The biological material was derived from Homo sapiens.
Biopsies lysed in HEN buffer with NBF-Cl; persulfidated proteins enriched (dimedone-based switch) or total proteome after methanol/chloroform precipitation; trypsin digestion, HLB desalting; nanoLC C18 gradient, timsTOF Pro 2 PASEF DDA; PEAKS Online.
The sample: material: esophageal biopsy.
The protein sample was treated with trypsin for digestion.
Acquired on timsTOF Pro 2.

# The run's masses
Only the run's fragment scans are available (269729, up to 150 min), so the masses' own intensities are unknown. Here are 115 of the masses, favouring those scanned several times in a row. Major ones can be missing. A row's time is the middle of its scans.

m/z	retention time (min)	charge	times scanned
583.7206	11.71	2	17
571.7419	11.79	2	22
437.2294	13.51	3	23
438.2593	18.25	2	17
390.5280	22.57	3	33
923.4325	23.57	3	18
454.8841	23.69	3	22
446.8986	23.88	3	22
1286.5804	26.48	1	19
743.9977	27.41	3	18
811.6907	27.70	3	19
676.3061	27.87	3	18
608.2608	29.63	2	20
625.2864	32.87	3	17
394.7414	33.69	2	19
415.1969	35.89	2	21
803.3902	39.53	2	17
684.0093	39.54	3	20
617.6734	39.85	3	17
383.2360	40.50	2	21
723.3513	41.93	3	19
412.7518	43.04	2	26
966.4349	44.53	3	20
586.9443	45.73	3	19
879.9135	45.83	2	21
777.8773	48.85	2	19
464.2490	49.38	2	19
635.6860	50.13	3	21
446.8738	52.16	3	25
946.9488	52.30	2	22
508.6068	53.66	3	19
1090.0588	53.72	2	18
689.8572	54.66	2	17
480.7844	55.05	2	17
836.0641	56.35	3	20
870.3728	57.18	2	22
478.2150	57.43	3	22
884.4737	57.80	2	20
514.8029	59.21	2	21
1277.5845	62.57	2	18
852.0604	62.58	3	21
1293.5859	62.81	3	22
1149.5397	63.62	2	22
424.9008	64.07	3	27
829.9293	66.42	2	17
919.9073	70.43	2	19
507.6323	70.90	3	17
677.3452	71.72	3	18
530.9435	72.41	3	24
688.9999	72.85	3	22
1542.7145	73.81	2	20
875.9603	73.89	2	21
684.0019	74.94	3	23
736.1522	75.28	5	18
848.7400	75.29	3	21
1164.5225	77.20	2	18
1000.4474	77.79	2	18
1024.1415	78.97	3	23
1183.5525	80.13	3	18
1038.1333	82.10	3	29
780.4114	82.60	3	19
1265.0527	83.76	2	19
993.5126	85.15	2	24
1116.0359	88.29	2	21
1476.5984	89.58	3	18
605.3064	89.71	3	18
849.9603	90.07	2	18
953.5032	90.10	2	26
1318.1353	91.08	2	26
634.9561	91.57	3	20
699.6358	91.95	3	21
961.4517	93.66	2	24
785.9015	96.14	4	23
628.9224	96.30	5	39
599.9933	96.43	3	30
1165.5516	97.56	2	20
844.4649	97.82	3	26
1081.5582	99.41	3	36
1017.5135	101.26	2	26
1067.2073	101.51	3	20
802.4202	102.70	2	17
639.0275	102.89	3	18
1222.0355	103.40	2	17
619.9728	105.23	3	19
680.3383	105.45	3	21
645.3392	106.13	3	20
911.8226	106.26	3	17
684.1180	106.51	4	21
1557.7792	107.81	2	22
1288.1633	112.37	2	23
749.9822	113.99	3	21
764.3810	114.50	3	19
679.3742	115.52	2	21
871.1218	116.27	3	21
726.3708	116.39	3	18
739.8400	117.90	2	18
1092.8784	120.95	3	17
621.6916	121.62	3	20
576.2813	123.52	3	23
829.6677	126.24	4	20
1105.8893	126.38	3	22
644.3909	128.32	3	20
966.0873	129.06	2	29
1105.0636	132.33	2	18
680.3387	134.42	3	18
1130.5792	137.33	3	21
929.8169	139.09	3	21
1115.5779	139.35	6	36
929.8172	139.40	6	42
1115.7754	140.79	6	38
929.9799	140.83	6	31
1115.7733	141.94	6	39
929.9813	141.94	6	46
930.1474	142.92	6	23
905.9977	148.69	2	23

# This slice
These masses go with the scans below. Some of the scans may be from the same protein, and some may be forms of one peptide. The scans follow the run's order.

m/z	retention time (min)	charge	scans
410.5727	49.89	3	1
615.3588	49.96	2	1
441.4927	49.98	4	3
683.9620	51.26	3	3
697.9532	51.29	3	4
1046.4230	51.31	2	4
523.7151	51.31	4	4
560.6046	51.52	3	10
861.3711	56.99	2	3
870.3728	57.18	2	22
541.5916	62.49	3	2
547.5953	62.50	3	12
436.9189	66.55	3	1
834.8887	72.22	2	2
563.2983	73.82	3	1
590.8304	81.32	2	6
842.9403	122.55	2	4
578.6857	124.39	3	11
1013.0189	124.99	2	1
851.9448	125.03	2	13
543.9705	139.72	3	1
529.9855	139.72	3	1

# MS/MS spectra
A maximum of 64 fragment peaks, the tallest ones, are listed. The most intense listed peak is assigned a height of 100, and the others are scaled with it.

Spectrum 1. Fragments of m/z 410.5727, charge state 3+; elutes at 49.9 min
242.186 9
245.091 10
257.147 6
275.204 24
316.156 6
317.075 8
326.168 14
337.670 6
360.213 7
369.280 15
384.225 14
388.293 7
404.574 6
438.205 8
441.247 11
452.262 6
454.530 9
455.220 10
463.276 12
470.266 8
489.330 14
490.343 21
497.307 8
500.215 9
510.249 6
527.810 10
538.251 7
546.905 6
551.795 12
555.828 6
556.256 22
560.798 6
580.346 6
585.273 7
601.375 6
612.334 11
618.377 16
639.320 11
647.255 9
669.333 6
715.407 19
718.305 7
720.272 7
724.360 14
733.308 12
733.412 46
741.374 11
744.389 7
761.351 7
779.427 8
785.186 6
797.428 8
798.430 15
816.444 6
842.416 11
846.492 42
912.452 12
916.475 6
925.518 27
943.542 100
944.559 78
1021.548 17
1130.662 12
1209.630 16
Labelled peaks: [(275.204, "y_2"), (388.293, "y_3"), (489.330, "y_4"), (618.377, "y_5"), (733.412, "y_6"), (846.492, "y_7"), (943.542, "y_8"), (384.225, "b_4"), (497.307, "b_5"), (612.334, "b_6"), (741.374, "b_7"), (842.416, "b_8"), (715.407, "y_6-18"), (925.518, "y_8-18"), (463.276, "y_8-18^2"), (527.810, "y_9-17^2"), (555.828, "y_10-18^2"), (724.360, "b_7-17"), (404.574, "precursor-18^3"), (242.186, "LK internal"), (326.168, "PLD internal"), (556.256, "PLDET internal")]
Peptide: TGKPLDETLKK (confidence 99%)

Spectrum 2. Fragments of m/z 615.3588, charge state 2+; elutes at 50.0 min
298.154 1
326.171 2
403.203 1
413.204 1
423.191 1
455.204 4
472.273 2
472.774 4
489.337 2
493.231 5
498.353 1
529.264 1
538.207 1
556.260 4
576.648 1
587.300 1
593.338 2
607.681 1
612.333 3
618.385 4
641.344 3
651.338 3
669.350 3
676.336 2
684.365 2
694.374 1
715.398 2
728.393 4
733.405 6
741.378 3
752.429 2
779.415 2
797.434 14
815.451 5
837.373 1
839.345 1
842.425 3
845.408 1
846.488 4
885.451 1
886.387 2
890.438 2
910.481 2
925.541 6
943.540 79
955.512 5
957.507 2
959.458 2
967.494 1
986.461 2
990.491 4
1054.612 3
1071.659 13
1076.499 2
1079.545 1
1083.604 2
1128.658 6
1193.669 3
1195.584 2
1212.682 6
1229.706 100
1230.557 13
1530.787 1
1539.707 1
The same neutral mass as scan 1, in a different charge state and at about the same time. The peaks in common include scan 1's b_6, b_7, b_8, y_4, y_5, y_6, y_7 and y_8.
Labelled peaks: [(489.337, "y_4"), (618.385, "y_5"), (733.405, "y_6"), (846.488, "y_7"), (943.540, "y_8"), (472.273, "y_8^2"), (1128.658, "y_10"), (612.333, "b_6"), (741.378, "b_7"), (842.425, "b_8"), (955.512, "b_9"), (1083.604, "b_10"), (715.398, "y_6-18"), (925.541, "y_8-18"), (1054.612, "y_9-17"), (298.154, "b_6-17^2"), (413.204, "b_8-17^2"), (1229.706, "precursor"), (326.171, "PLD internal"), (556.260, "PLDET internal")]
Peptide: TGKPLDETLKK (confidence 99%)

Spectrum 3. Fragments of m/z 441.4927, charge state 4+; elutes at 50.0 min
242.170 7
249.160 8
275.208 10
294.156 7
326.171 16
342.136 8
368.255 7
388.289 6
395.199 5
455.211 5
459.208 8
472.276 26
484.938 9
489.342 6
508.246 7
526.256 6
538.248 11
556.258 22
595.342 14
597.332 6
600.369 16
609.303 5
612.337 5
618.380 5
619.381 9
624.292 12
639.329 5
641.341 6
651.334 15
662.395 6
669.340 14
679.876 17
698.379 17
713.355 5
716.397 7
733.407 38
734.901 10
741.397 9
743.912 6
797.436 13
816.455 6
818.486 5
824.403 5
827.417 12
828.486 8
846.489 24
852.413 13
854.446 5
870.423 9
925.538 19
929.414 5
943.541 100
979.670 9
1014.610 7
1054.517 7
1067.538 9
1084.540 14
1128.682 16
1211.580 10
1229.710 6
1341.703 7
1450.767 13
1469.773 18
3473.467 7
Against scan 2, the neutral mass is about 533.24 Da heavier. Recurring here: scan 2's y_4, y_5, y_6, y_7, y_8 and y_8^2.
Labelled peaks: [(275.208, "y_2"), (388.289, "y_3"), (489.342, "y_4"), (618.380, "y_5"), (733.407, "y_6"), (846.489, "y_7"), (943.541, "y_8"), (472.276, "y_8^2"), (1229.710, "y_11"), (679.876, "y_12^2"), (743.912, "y_13^2"), (600.369, "y_5-18"), (828.486, "y_7-18"), (925.538, "y_8-18"), (1341.703, "y_12-17"), (1469.773, "y_13-17"), (734.901, "y_13-18^2"), (249.160, "a_2"), (326.171, "PLD internal"), (455.211, "PLDE internal"), (459.208, "LDET internal"), (556.258, "PLDET internal"), (669.340, "PLDETL internal")]
Peptide: YLQETGKPLDETLKK (confidence 99%)

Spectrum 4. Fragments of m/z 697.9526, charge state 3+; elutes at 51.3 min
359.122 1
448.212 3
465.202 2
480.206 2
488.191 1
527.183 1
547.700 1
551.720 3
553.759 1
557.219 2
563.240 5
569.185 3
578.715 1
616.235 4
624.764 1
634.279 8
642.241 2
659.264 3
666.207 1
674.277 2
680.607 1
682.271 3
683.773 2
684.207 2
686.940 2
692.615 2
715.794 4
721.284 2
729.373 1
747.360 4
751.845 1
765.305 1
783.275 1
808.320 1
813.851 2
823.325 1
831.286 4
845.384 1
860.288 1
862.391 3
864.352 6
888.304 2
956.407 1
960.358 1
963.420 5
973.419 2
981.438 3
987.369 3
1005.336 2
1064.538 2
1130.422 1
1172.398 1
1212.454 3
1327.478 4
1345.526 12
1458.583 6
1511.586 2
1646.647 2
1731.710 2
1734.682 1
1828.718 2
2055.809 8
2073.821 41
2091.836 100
Labelled peaks: [(448.212, "y_4"), (563.240, "y_5"), (634.279, "y_6"), (747.360, "y_7"), (862.391, "y_8"), (569.185, "b_5"), (684.207, "b_6"), (831.286, "b_7"), (888.304, "b_8"), (987.369, "b_9"), (1458.583, "b_13"), (765.305, "b_14^2"), (973.419, "y_9-18"), (666.207, "b_6-18"), (1212.454, "b_11-18"), (1327.478, "b_12-18"), (721.284, "b_13-17^2"), (1511.586, "b_14-18"), (2091.836, "precursor")]
Peptide: GDRSEDFGVNEDLADSDAR with an aluminium ion in place of three protons (+23.958 Da); the site is not settled (confidence 90%)

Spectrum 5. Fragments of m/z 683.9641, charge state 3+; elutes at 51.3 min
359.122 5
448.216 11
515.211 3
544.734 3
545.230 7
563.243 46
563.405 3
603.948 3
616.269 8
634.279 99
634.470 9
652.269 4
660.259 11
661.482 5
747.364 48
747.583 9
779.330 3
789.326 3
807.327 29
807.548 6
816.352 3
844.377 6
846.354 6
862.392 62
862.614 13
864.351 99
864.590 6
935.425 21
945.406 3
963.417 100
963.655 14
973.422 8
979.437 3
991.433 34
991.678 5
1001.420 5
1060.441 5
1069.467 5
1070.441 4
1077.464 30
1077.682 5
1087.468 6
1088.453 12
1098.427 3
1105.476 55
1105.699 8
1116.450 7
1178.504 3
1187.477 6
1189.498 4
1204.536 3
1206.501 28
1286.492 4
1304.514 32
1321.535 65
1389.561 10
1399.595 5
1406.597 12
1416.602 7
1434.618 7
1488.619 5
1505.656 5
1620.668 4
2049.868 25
Labelled peaks: no assignments
Peptide: no confident match

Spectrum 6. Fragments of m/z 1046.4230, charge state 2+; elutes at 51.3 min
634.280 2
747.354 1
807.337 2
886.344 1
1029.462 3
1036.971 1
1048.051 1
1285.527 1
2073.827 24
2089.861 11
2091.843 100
Labelled peaks: [(634.280, "y_6"), (747.354, "y_7"), (886.344, "y_8"), (1285.527, "y_12"), (807.337, "b_7"), (2091.843, "precursor")]
Peptide: GDRSEDFGVNEDLADSDAR and an aluminium ion in place of three protons (+23.958 Da), position not fixed by the fragments (confidence 40%)

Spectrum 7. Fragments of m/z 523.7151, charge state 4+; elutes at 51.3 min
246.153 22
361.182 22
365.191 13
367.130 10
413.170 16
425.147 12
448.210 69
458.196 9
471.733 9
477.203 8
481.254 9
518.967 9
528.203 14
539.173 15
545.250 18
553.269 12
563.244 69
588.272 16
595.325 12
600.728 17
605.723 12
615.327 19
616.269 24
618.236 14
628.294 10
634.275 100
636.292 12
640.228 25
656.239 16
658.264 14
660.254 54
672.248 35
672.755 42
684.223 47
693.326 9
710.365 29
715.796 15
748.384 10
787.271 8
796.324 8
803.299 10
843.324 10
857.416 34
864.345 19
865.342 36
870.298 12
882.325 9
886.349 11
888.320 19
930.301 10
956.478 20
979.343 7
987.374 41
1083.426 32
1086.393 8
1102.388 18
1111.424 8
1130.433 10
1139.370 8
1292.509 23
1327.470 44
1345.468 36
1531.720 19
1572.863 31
The same neutral mass as scan 4, in a different charge state and at about the same time. A modification may sit on another residue here, which would move the fragments between the two sites. Shared peaks include scan 4's b_6, b_8, b_9, y_4, y_5 and y_6.
Labelled peaks: [(246.153, "y_2"), (361.182, "y_3"), (448.210, "y_4"), (563.244, "y_5"), (634.275, "y_6"), (684.223, "b_6"), (888.320, "b_8"), (987.374, "b_9"), (1345.468, "b_12"), (616.269, "y_6-18"), (870.298, "b_8-18"), (1083.426, "b_10-18"), (1327.470, "b_12-18")]
Peptide: GDRSEDFGVNEDLADSDAR with an aluminium ion in place of three protons (+23.958 Da); the site is not settled (confidence 90%)

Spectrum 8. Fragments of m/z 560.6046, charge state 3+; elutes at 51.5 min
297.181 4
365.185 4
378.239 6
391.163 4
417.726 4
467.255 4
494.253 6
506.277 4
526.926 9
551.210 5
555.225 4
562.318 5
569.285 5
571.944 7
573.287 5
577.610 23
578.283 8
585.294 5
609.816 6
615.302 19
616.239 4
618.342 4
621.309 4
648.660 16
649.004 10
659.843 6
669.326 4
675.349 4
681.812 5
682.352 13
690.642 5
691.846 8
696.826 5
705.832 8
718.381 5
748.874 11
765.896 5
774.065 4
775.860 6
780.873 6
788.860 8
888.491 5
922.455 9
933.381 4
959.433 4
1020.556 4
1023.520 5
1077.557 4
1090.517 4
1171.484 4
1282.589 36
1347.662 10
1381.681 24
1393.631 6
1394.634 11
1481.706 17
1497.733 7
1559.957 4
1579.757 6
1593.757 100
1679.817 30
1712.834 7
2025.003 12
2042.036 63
Labelled peaks: [(365.185, "y_3"), (417.726, "y_7^2"), (1282.589, "y_11"), (705.832, "y_12^2"), (1481.706, "y_13"), (1393.631, "y_12-17"), (696.826, "y_12-18^2"), (780.873, "y_14-18^2")]
Peptide: TPAQFDADELRAAM(+15.99)K (confidence 90%)

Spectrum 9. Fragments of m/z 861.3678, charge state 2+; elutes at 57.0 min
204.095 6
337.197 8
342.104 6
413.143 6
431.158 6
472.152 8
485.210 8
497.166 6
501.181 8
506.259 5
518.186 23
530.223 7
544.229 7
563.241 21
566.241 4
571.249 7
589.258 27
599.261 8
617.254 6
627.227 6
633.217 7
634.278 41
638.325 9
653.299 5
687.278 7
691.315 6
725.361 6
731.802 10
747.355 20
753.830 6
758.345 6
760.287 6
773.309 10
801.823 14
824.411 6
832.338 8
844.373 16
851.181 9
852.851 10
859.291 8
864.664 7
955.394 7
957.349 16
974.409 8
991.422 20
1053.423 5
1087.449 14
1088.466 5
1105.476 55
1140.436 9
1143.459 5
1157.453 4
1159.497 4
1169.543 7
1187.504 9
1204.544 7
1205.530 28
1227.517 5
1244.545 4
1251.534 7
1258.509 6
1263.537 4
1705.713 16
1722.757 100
Labelled peaks: [(563.241, "y_5"), (634.278, "y_6"), (747.355, "y_7"), (991.422, "y_9"), (1105.476, "y_10"), (1204.544, "y_11"), (518.186, "b_5"), (617.254, "b_6"), (1088.466, "b_10"), (1159.497, "b_11"), (844.373, "y_8-18"), (974.409, "y_9-17"), (1087.449, "y_10-18"), (544.229, "y_10-18^2"), (1187.504, "y_11-17"), (1244.545, "y_12-17"), (957.349, "b_9-18"), (589.258, "a_6"), (852.851, "precursor-17^2"), (431.158, "ED(-18.01)FG internal")]
Peptide: SED(-18.01)FGVNEDLADSDAR (confidence 15%) or S(-18.01)EDFGVNEDLADSDAR (confidence 10%) or SE(-18.01)DFGVNEDLADSDAR (confidence 10%)

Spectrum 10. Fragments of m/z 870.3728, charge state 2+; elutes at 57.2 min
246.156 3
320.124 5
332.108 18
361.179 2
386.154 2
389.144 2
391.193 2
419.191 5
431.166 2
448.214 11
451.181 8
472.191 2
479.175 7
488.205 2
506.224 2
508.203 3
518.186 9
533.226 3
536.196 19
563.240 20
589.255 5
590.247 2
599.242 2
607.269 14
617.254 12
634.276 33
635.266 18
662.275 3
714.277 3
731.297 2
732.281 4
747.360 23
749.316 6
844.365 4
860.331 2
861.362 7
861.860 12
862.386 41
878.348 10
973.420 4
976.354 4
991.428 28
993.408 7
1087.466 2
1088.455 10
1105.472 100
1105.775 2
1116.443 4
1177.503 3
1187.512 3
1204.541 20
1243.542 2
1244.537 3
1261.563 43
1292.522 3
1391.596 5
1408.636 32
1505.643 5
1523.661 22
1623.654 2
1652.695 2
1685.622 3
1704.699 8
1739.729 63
Against scan 7, the neutral mass is about 352.10 Da lighter. Recurring here: scan 7's y_2, y_3, y_4, y_5 and y_6. Shifted by that mass: scan 7's b_9 to 635.266 (b_6 here).
Labelled peaks: [(246.156, "y_2"), (361.179, "y_3"), (448.214, "y_4"), (563.240, "y_5"), (634.276, "y_6"), (747.360, "y_7"), (862.386, "y_8"), (991.428, "y_9"), (1105.472, "y_10"), (1204.541, "y_11"), (1261.563, "y_12"), (1408.636, "y_13"), (1523.661, "y_14"), (1652.695, "y_15"), (332.108, "b_3"), (479.175, "b_4"), (536.196, "b_5"), (635.266, "b_6"), (878.348, "b_8"), (1177.503, "b_11"), (1292.522, "b_12"), (973.420, "y_9-18"), (1087.466, "y_10-18"), (1187.512, "y_11-17"), (1243.542, "y_12-18"), (1244.537, "y_12-17"), (1391.596, "y_13-17"), (1505.643, "y_14-18"), (518.186, "b_5-18"), (617.254, "b_6-18"), (731.297, "b_7-18"), (732.281, "b_7-17"), (860.331, "b_8-18"), (976.354, "b_9-17"), (1088.455, "b_10-18"), (451.181, "a_4"), (508.203, "a_5"), (607.269, "a_6"), (861.362, "precursor-18^2"), (861.860, "precursor-17^2"), (1739.729, "precursor"), (320.124, "DFG internal"), (419.191, "DFGV internal")]
Peptide: SEDFGVNEDLADSDAR (confidence 99%)

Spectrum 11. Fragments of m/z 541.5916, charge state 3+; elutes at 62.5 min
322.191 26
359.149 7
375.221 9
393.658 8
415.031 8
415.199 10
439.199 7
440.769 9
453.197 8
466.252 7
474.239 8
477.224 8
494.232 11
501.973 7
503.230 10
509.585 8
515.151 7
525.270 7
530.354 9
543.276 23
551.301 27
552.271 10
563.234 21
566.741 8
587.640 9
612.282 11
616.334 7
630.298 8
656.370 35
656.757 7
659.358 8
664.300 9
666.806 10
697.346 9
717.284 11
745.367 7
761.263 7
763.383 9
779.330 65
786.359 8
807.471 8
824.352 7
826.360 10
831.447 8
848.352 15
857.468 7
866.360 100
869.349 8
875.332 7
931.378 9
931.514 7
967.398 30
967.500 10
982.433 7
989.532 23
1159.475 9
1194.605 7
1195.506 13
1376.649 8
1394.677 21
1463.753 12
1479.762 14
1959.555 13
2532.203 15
Labelled peaks: [(322.191, "y_2"), (494.232, "y_4"), (664.300, "y_6"), (779.330, "y_7"), (866.360, "y_8"), (967.398, "y_9"), (1195.506, "y_11"), (1394.677, "y_13"), (543.276, "b_5"), (656.370, "b_6"), (848.352, "y_8-18"), (1376.649, "y_13-18"), (745.367, "y_14-18^2"), (525.270, "b_5-18")]
Peptide: DLAKDITSDT(-18.01)SGDFR (confidence 45%) or DLAKDITSDTS(-18.01)GDFR (confidence 30%) or DLAKDITSD(-18.01)TSGDFR (confidence 10%)

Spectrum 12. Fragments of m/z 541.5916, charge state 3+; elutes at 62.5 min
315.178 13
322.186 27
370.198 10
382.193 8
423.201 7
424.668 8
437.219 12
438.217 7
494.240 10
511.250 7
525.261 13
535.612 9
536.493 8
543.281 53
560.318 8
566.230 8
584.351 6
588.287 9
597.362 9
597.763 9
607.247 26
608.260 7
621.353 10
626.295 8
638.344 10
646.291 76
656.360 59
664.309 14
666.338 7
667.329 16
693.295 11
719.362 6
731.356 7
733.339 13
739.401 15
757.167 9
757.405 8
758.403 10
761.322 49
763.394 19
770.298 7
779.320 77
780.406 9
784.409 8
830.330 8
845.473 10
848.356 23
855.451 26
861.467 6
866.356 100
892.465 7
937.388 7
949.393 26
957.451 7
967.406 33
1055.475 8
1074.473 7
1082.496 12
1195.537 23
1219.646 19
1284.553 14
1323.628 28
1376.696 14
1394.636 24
Labelled peaks: [(322.186, "y_2"), (437.219, "y_3"), (494.240, "y_4"), (664.309, "y_6"), (779.320, "y_7"), (866.356, "y_8"), (967.406, "y_9"), (1195.537, "y_11"), (1323.628, "y_12"), (1394.636, "y_13"), (543.281, "b_5"), (656.360, "b_6"), (757.405, "b_7"), (646.291, "y_6-18"), (761.322, "y_7-18"), (848.356, "y_8-18"), (949.393, "y_9-18"), (525.261, "b_5-18"), (638.344, "b_6-18"), (739.401, "b_7-18"), (370.198, "b_7-18^2"), (1284.553, "b_13-17")]
Peptide: DLAKDITSDT(-18.01)SGDFR (confidence 50%) or DLAKDITSDTS(-18.01)GDFR (confidence 35%)

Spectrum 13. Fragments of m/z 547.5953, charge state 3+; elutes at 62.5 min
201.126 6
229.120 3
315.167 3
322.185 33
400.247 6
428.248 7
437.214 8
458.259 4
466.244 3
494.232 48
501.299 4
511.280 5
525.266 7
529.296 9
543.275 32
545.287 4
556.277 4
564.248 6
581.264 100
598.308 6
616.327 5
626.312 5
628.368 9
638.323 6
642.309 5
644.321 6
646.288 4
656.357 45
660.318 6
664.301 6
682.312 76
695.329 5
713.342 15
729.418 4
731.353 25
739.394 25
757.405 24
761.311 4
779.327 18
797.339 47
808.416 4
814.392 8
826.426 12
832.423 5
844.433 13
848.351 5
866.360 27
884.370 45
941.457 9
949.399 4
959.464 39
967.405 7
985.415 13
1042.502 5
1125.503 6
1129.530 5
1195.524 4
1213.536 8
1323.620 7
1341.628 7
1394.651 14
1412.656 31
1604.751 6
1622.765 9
Labelled peaks: [(322.185, "y_2"), (437.214, "y_3"), (494.232, "y_4"), (581.264, "y_5"), (682.312, "y_6"), (797.339, "y_7"), (884.370, "y_8"), (985.415, "y_9"), (1213.536, "y_11"), (1341.628, "y_12"), (1412.656, "y_13"), (229.120, "b_2"), (428.248, "b_4"), (543.275, "b_5"), (656.357, "b_6"), (757.405, "b_7"), (844.433, "b_8"), (959.464, "b_9"), (664.301, "y_6-18"), (779.327, "y_7-18"), (866.360, "y_8-18"), (967.405, "y_9-18"), (1195.524, "y_11-18"), (1323.620, "y_12-18"), (1394.651, "y_13-18"), (525.266, "b_5-18"), (739.394, "b_7-18"), (826.426, "b_8-18"), (941.457, "b_9-18"), (1042.502, "b_10-18"), (1129.530, "b_11-18"), (315.167, "AKD internal"), (458.259, "KDIT internal")]
Peptide: DLAKDITSDTSGDFR (confidence 99%)

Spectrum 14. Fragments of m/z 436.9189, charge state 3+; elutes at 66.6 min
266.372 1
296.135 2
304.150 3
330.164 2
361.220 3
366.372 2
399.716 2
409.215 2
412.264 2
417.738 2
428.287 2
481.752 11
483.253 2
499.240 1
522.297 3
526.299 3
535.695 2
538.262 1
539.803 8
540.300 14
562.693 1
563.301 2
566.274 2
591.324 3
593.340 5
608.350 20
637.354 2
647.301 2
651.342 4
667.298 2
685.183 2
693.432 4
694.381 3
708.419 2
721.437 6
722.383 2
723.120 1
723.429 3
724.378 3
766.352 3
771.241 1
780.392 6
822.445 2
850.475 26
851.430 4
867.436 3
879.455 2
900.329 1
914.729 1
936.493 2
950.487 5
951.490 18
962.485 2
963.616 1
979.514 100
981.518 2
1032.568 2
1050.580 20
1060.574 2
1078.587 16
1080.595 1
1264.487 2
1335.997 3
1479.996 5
Labelled peaks: [(608.350, "b_6"), (721.437, "b_7"), (361.220, "b_7^2"), (850.475, "b_8"), (979.514, "b_9"), (1078.587, "b_10"), (539.803, "b_10^2"), (591.324, "b_6-17"), (962.485, "b_9-17"), (481.752, "b_9-17^2"), (1060.574, "b_10-18"), (296.135, "TGH internal"), (409.215, "LTGH internal")]
Peptide: KALTGHLEEVVL (confidence 55%)

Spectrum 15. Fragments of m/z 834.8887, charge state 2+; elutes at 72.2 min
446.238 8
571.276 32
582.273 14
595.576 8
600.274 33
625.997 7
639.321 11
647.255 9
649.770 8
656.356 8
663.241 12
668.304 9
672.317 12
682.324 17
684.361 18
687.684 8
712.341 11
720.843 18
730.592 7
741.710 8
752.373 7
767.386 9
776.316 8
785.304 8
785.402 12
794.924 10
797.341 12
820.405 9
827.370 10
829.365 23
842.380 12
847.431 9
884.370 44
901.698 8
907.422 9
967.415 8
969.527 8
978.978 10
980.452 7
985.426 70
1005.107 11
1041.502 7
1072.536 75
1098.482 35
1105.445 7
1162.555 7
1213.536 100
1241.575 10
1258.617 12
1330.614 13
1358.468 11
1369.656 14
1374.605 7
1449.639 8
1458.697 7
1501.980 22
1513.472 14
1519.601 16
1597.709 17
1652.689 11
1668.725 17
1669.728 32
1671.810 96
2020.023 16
Labelled peaks: [(682.324, "y_6"), (797.341, "y_7"), (884.370, "y_8"), (985.426, "y_9"), (1213.536, "y_11"), (720.843, "y_13^2"), (571.276, "b_5"), (684.361, "b_6"), (785.402, "b_7"), (967.415, "y_9-18"), (767.386, "b_7-18")]
Peptide: DLAK(+27.99)DITSDTSGDFR (confidence 40%)

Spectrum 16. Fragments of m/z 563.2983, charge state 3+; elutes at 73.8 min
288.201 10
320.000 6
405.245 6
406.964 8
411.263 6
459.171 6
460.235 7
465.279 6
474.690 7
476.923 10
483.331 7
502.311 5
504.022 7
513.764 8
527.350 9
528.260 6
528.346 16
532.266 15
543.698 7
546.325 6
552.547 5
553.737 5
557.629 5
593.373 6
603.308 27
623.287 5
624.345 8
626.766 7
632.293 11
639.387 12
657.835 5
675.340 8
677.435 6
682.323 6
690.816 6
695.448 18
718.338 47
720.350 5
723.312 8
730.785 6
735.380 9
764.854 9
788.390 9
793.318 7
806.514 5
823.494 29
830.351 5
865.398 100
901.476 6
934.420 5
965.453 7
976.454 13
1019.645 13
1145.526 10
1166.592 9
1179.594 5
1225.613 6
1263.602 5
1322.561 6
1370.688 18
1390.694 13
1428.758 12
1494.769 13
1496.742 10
Labelled peaks: [(288.201, "y_2"), (532.266, "y_4"), (603.308, "y_5"), (718.338, "y_6"), (865.398, "y_7"), (1390.694, "y_12"), (527.350, "b_5"), (695.448, "b_7"), (823.494, "b_8"), (976.454, "y_8-17"), (623.287, "y_11-17^2"), (677.435, "b_7-18"), (1496.742, "b_14-17"), (557.629, "precursor-17^3")]
Peptide: ALLKTPAQFDADELR (confidence 90%)

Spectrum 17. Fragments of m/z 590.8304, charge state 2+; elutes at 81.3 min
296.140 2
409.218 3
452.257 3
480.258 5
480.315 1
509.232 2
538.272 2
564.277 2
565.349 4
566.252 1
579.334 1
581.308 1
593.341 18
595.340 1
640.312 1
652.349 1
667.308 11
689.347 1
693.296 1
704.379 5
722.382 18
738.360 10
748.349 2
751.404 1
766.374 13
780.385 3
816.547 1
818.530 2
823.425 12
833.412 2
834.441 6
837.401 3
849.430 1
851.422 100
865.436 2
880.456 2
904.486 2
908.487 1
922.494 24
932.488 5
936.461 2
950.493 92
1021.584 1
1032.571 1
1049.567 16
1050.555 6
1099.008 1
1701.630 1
Labelled peaks: [(480.258, "b_5"), (593.341, "b_6"), (722.382, "b_7"), (851.422, "b_8"), (950.493, "b_9"), (1049.567, "b_10"), (704.379, "b_7-18"), (833.412, "b_8-18"), (932.488, "b_9-18"), (565.349, "a_6"), (823.425, "a_8"), (922.494, "a_9"), (409.218, "LTGH internal"), (509.232, "HLEE internal")]
Peptide: ALTGHLEEVVL (confidence 99%)

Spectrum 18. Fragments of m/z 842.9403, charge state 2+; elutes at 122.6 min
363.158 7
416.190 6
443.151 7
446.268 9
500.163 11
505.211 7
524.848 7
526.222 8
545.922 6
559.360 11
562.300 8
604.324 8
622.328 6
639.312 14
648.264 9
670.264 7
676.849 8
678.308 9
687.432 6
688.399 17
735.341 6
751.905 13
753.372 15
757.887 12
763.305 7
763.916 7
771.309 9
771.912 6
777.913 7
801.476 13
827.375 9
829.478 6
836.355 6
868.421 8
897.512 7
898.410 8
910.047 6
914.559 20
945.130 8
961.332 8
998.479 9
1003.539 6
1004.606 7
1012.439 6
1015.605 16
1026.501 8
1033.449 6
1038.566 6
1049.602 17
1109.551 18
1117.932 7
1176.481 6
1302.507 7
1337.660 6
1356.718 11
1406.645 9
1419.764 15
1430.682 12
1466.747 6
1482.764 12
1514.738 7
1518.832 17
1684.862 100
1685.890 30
Labelled peaks: [(446.268, "y_4"), (688.399, "y_6"), (801.476, "y_7"), (914.559, "y_8"), (1015.605, "y_9"), (757.887, "y_14^2"), (670.264, "b_7"), (771.309, "b_8"), (1684.862, "precursor")]
Peptide: GLGT(-18.01)DEDTLIEILASR (confidence 30%) or GLGTD(-18.01)EDTLIEILASR (confidence 20%) or GLGTDED(-18.01)TLIEILASR (confidence 20%) or GLGTDE(-18.01)DTLIEILASR (confidence 15%)

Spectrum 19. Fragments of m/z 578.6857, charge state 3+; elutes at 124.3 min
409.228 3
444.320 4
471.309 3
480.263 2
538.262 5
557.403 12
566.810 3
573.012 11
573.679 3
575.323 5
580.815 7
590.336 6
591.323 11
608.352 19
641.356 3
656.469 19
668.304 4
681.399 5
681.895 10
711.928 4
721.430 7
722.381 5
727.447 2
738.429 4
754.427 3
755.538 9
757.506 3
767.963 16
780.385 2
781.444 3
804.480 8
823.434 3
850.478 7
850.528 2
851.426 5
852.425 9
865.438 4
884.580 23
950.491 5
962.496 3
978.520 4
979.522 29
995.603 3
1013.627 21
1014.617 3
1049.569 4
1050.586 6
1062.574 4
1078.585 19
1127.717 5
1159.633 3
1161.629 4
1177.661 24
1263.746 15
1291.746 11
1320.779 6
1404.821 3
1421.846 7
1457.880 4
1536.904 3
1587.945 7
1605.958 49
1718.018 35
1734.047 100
Labelled peaks: [(444.320, "y_4"), (557.403, "y_5"), (656.469, "y_6"), (755.538, "y_7"), (884.580, "y_8"), (1013.627, "y_9"), (1320.779, "y_12"), (1421.846, "y_13"), (767.963, "y_14^2"), (1605.958, "y_15"), (608.352, "b_6"), (721.430, "b_7"), (850.478, "b_8"), (979.522, "b_9"), (1078.585, "b_10"), (1177.661, "b_11"), (681.399, "b_13^2"), (1587.945, "b_15"), (995.603, "y_9-18"), (1404.821, "y_13-17"), (590.336, "b_6-18"), (591.323, "b_6-17"), (962.496, "b_9-17"), (1159.633, "b_11-18"), (580.815, "b_11-17^2"), (573.012, "precursor-17^3"), (1734.047, "precursor")]
Peptide: KALTGHLEEVVLALLK (confidence 99%)

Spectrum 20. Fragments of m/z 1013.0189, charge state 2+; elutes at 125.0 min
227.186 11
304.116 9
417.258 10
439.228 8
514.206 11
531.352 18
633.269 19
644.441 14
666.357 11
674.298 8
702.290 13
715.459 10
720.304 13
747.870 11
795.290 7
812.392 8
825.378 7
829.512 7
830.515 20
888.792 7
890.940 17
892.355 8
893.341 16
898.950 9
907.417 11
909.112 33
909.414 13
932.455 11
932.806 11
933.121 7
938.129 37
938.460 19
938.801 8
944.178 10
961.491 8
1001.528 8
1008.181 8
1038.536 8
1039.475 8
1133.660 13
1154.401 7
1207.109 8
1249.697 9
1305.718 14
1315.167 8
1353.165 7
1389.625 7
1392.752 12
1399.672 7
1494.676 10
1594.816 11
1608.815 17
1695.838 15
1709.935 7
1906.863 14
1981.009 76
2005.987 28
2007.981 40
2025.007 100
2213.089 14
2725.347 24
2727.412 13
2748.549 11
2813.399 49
Labelled peaks: [(531.352, "y_5"), (644.441, "y_6"), (715.459, "y_7"), (829.512, "y_8"), (1133.660, "y_10"), (1305.718, "y_12"), (1392.752, "y_13"), (1608.815, "y_15"), (1695.838, "y_16"), (898.950, "y_17^2"), (633.269, "b_6"), (720.304, "b_7"), (892.355, "b_9"), (1494.676, "b_14"), (514.206, "b_5-18"), (702.290, "b_7-18"), (2025.007, "precursor"), (304.116, "TSD internal")]
Peptide: DITSDTSGDFR(+0.98)NALLSLAK (confidence 85%) or DITSDTSGDFRN(+0.98)ALLSLAK (confidence 5%)

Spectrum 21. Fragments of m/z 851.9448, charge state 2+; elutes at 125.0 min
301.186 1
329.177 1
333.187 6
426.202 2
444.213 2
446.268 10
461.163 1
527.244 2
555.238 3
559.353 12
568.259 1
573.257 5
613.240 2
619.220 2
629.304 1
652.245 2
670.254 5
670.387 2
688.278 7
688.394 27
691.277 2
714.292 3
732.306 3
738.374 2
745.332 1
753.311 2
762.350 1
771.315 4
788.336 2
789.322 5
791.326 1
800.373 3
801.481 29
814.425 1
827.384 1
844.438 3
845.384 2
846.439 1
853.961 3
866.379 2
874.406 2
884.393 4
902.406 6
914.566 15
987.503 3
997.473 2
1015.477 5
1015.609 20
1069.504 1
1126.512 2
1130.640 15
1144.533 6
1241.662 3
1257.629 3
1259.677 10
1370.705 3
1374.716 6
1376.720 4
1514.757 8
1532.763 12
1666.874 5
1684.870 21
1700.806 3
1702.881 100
Labelled peaks: [(333.187, "y_3"), (446.268, "y_4"), (559.353, "y_5"), (688.394, "y_6"), (801.481, "y_7"), (914.566, "y_8"), (1015.609, "y_9"), (1130.640, "y_10"), (1259.677, "y_11"), (1374.716, "y_12"), (738.374, "y_13^2"), (1532.763, "y_14"), (329.177, "b_4"), (444.213, "b_5"), (573.257, "b_6"), (688.278, "b_7"), (789.322, "b_8"), (902.406, "b_9"), (1015.477, "b_10"), (1144.533, "b_11"), (1257.629, "b_12"), (1370.705, "b_13"), (670.387, "y_6-18"), (1241.662, "y_11-18"), (1514.757, "y_14-18"), (814.425, "y_15-18^2"), (426.202, "b_5-18"), (555.238, "b_6-18"), (771.315, "b_8-18"), (884.393, "b_9-18"), (997.473, "b_10-18"), (1126.512, "b_11-18"), (301.186, "a_4"), (874.406, "a_9"), (1702.881, "precursor")]
Peptide: GLGTDEDTLIEILASR (confidence 99%)

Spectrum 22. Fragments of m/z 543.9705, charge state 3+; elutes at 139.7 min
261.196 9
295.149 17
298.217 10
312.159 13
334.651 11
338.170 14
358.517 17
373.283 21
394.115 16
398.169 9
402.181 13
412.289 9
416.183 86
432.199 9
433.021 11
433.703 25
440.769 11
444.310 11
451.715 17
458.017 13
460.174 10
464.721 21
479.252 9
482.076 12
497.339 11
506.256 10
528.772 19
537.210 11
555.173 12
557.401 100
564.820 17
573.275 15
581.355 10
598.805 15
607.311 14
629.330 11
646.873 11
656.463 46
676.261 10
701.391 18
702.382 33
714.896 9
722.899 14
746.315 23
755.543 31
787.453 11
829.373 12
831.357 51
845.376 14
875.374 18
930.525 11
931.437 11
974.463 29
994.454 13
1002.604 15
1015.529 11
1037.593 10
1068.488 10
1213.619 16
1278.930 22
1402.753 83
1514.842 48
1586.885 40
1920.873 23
Labelled peaks: [(373.283, "y_3"), (444.310, "y_4"), (557.401, "y_5"), (656.463, "y_6"), (755.543, "y_7"), (1037.593, "y_9"), (875.374, "b_8"), (974.463, "b_9"), (629.330, "b_12^2"), (714.896, "y_13-17^2")]
Peptide: ALTGHLEEVVLALLK with an aluminium ion in place of three protons (+23.958 Da) (unlocalised) (confidence 40%)

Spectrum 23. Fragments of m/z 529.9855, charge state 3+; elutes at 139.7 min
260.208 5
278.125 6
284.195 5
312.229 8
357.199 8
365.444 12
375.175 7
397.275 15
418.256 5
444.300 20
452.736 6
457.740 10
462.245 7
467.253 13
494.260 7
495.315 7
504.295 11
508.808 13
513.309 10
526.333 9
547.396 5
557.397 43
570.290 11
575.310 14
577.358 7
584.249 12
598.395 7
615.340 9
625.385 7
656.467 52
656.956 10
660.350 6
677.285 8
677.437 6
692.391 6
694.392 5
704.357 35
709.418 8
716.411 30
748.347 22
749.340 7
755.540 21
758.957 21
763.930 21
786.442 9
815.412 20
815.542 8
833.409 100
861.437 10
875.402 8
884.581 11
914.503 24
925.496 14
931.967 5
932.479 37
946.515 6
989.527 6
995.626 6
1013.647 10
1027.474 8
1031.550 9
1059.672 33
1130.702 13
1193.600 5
Labelled peaks: [(557.397, "y_5"), (656.467, "y_6"), (755.540, "y_7"), (884.581, "y_8"), (758.957, "y_14^2"), (462.245, "b_5"), (833.409, "b_8"), (932.479, "b_9"), (1031.550, "b_10"), (995.626, "y_9-18"), (815.412, "b_8-18"), (457.740, "b_9-18^2"), (278.125, "T(-18.01)GH internal"), (284.195, "VLA internal"), (312.229, "VVL internal")]
Peptide: ALT(-18.01)GHLEEVVLALLK (confidence 30%) or ALTGHLE(-18.01)EVVLALLK (confidence 5%)

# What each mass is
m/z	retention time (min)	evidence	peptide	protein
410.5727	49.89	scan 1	TGKPLDETLKK	ANXA1
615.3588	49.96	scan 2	TGKPLDETLKK	ANXA1
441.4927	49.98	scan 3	YLQETGKPLDETLKK	ANXA1
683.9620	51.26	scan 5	unknown	-
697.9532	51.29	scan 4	GDRSEDFGVNEDLADSDAR and an aluminium ion in place of three protons (+23.958 Da), position not fixed by the fragments	ANXA1
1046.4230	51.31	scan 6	GDRSEDFGVNEDLADSDAR + an aluminium ion in place of three protons (+23.958 Da) (site open) (only a guess)	ANXA1, if the peptide is right
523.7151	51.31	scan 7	GDRSEDFGVNEDLADSDAR with an aluminium ion in place of three protons (+23.958 Da); the site is not settled	ANXA1
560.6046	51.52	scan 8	TPAQFDADELRAAM(+15.99)K	ANXA1
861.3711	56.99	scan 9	SED(-18.01)FGVNEDLADSDAR (only a guess)	ANXA1, if the peptide is right
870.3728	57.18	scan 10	SEDFGVNEDLADSDAR	ANXA1
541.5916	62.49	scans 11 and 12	DLAKDITSDT(-18.01)SGDFR (site uncertain)	ANXA1
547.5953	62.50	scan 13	DLAKDITSDTSGDFR	ANXA1
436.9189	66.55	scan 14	KALTGHLEEVVL (uncertain)	ANXA1, if the peptide is right
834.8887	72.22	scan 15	DLAK(+27.99)DITSDTSGDFR (only a guess)	ANXA1, if the peptide is right
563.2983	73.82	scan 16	ALLKTPAQFDADELR	ANXA1
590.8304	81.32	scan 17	ALTGHLEEVVL	ANXA1
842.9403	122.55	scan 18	GLGT(-18.01)DEDTLIEILASR (site uncertain)	ANXA1
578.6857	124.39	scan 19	KALTGHLEEVVLALLK	ANXA1
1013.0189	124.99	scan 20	DITSDTSGDFR(+0.98)NALLSLAK (site uncertain)	ANXA1
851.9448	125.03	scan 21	GLGTDEDTLIEILASR	ANXA1
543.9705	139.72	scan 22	ALTGHLEEVVLALLK with an aluminium ion in place of three protons (+23.958 Da); the site is not settled (only a guess)	ANXA1, if the peptide is right
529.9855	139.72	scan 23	ALT(-18.01)GHLEEVVLALLK (only a guess)	ANXA1, if the peptide is right

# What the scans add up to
- Scans 1, 2, 3, 4, 7, 8, 10, 11, 12, 13, 16, 17, 18, 19, 20 and 21: 11 peptides of Annexin A1 (ANXA1, P04083). These scans cover residues 84-144 and 163-204 of its 346 residues. Scans 6, 9, 14, 15, 22 and 23 may belong here too.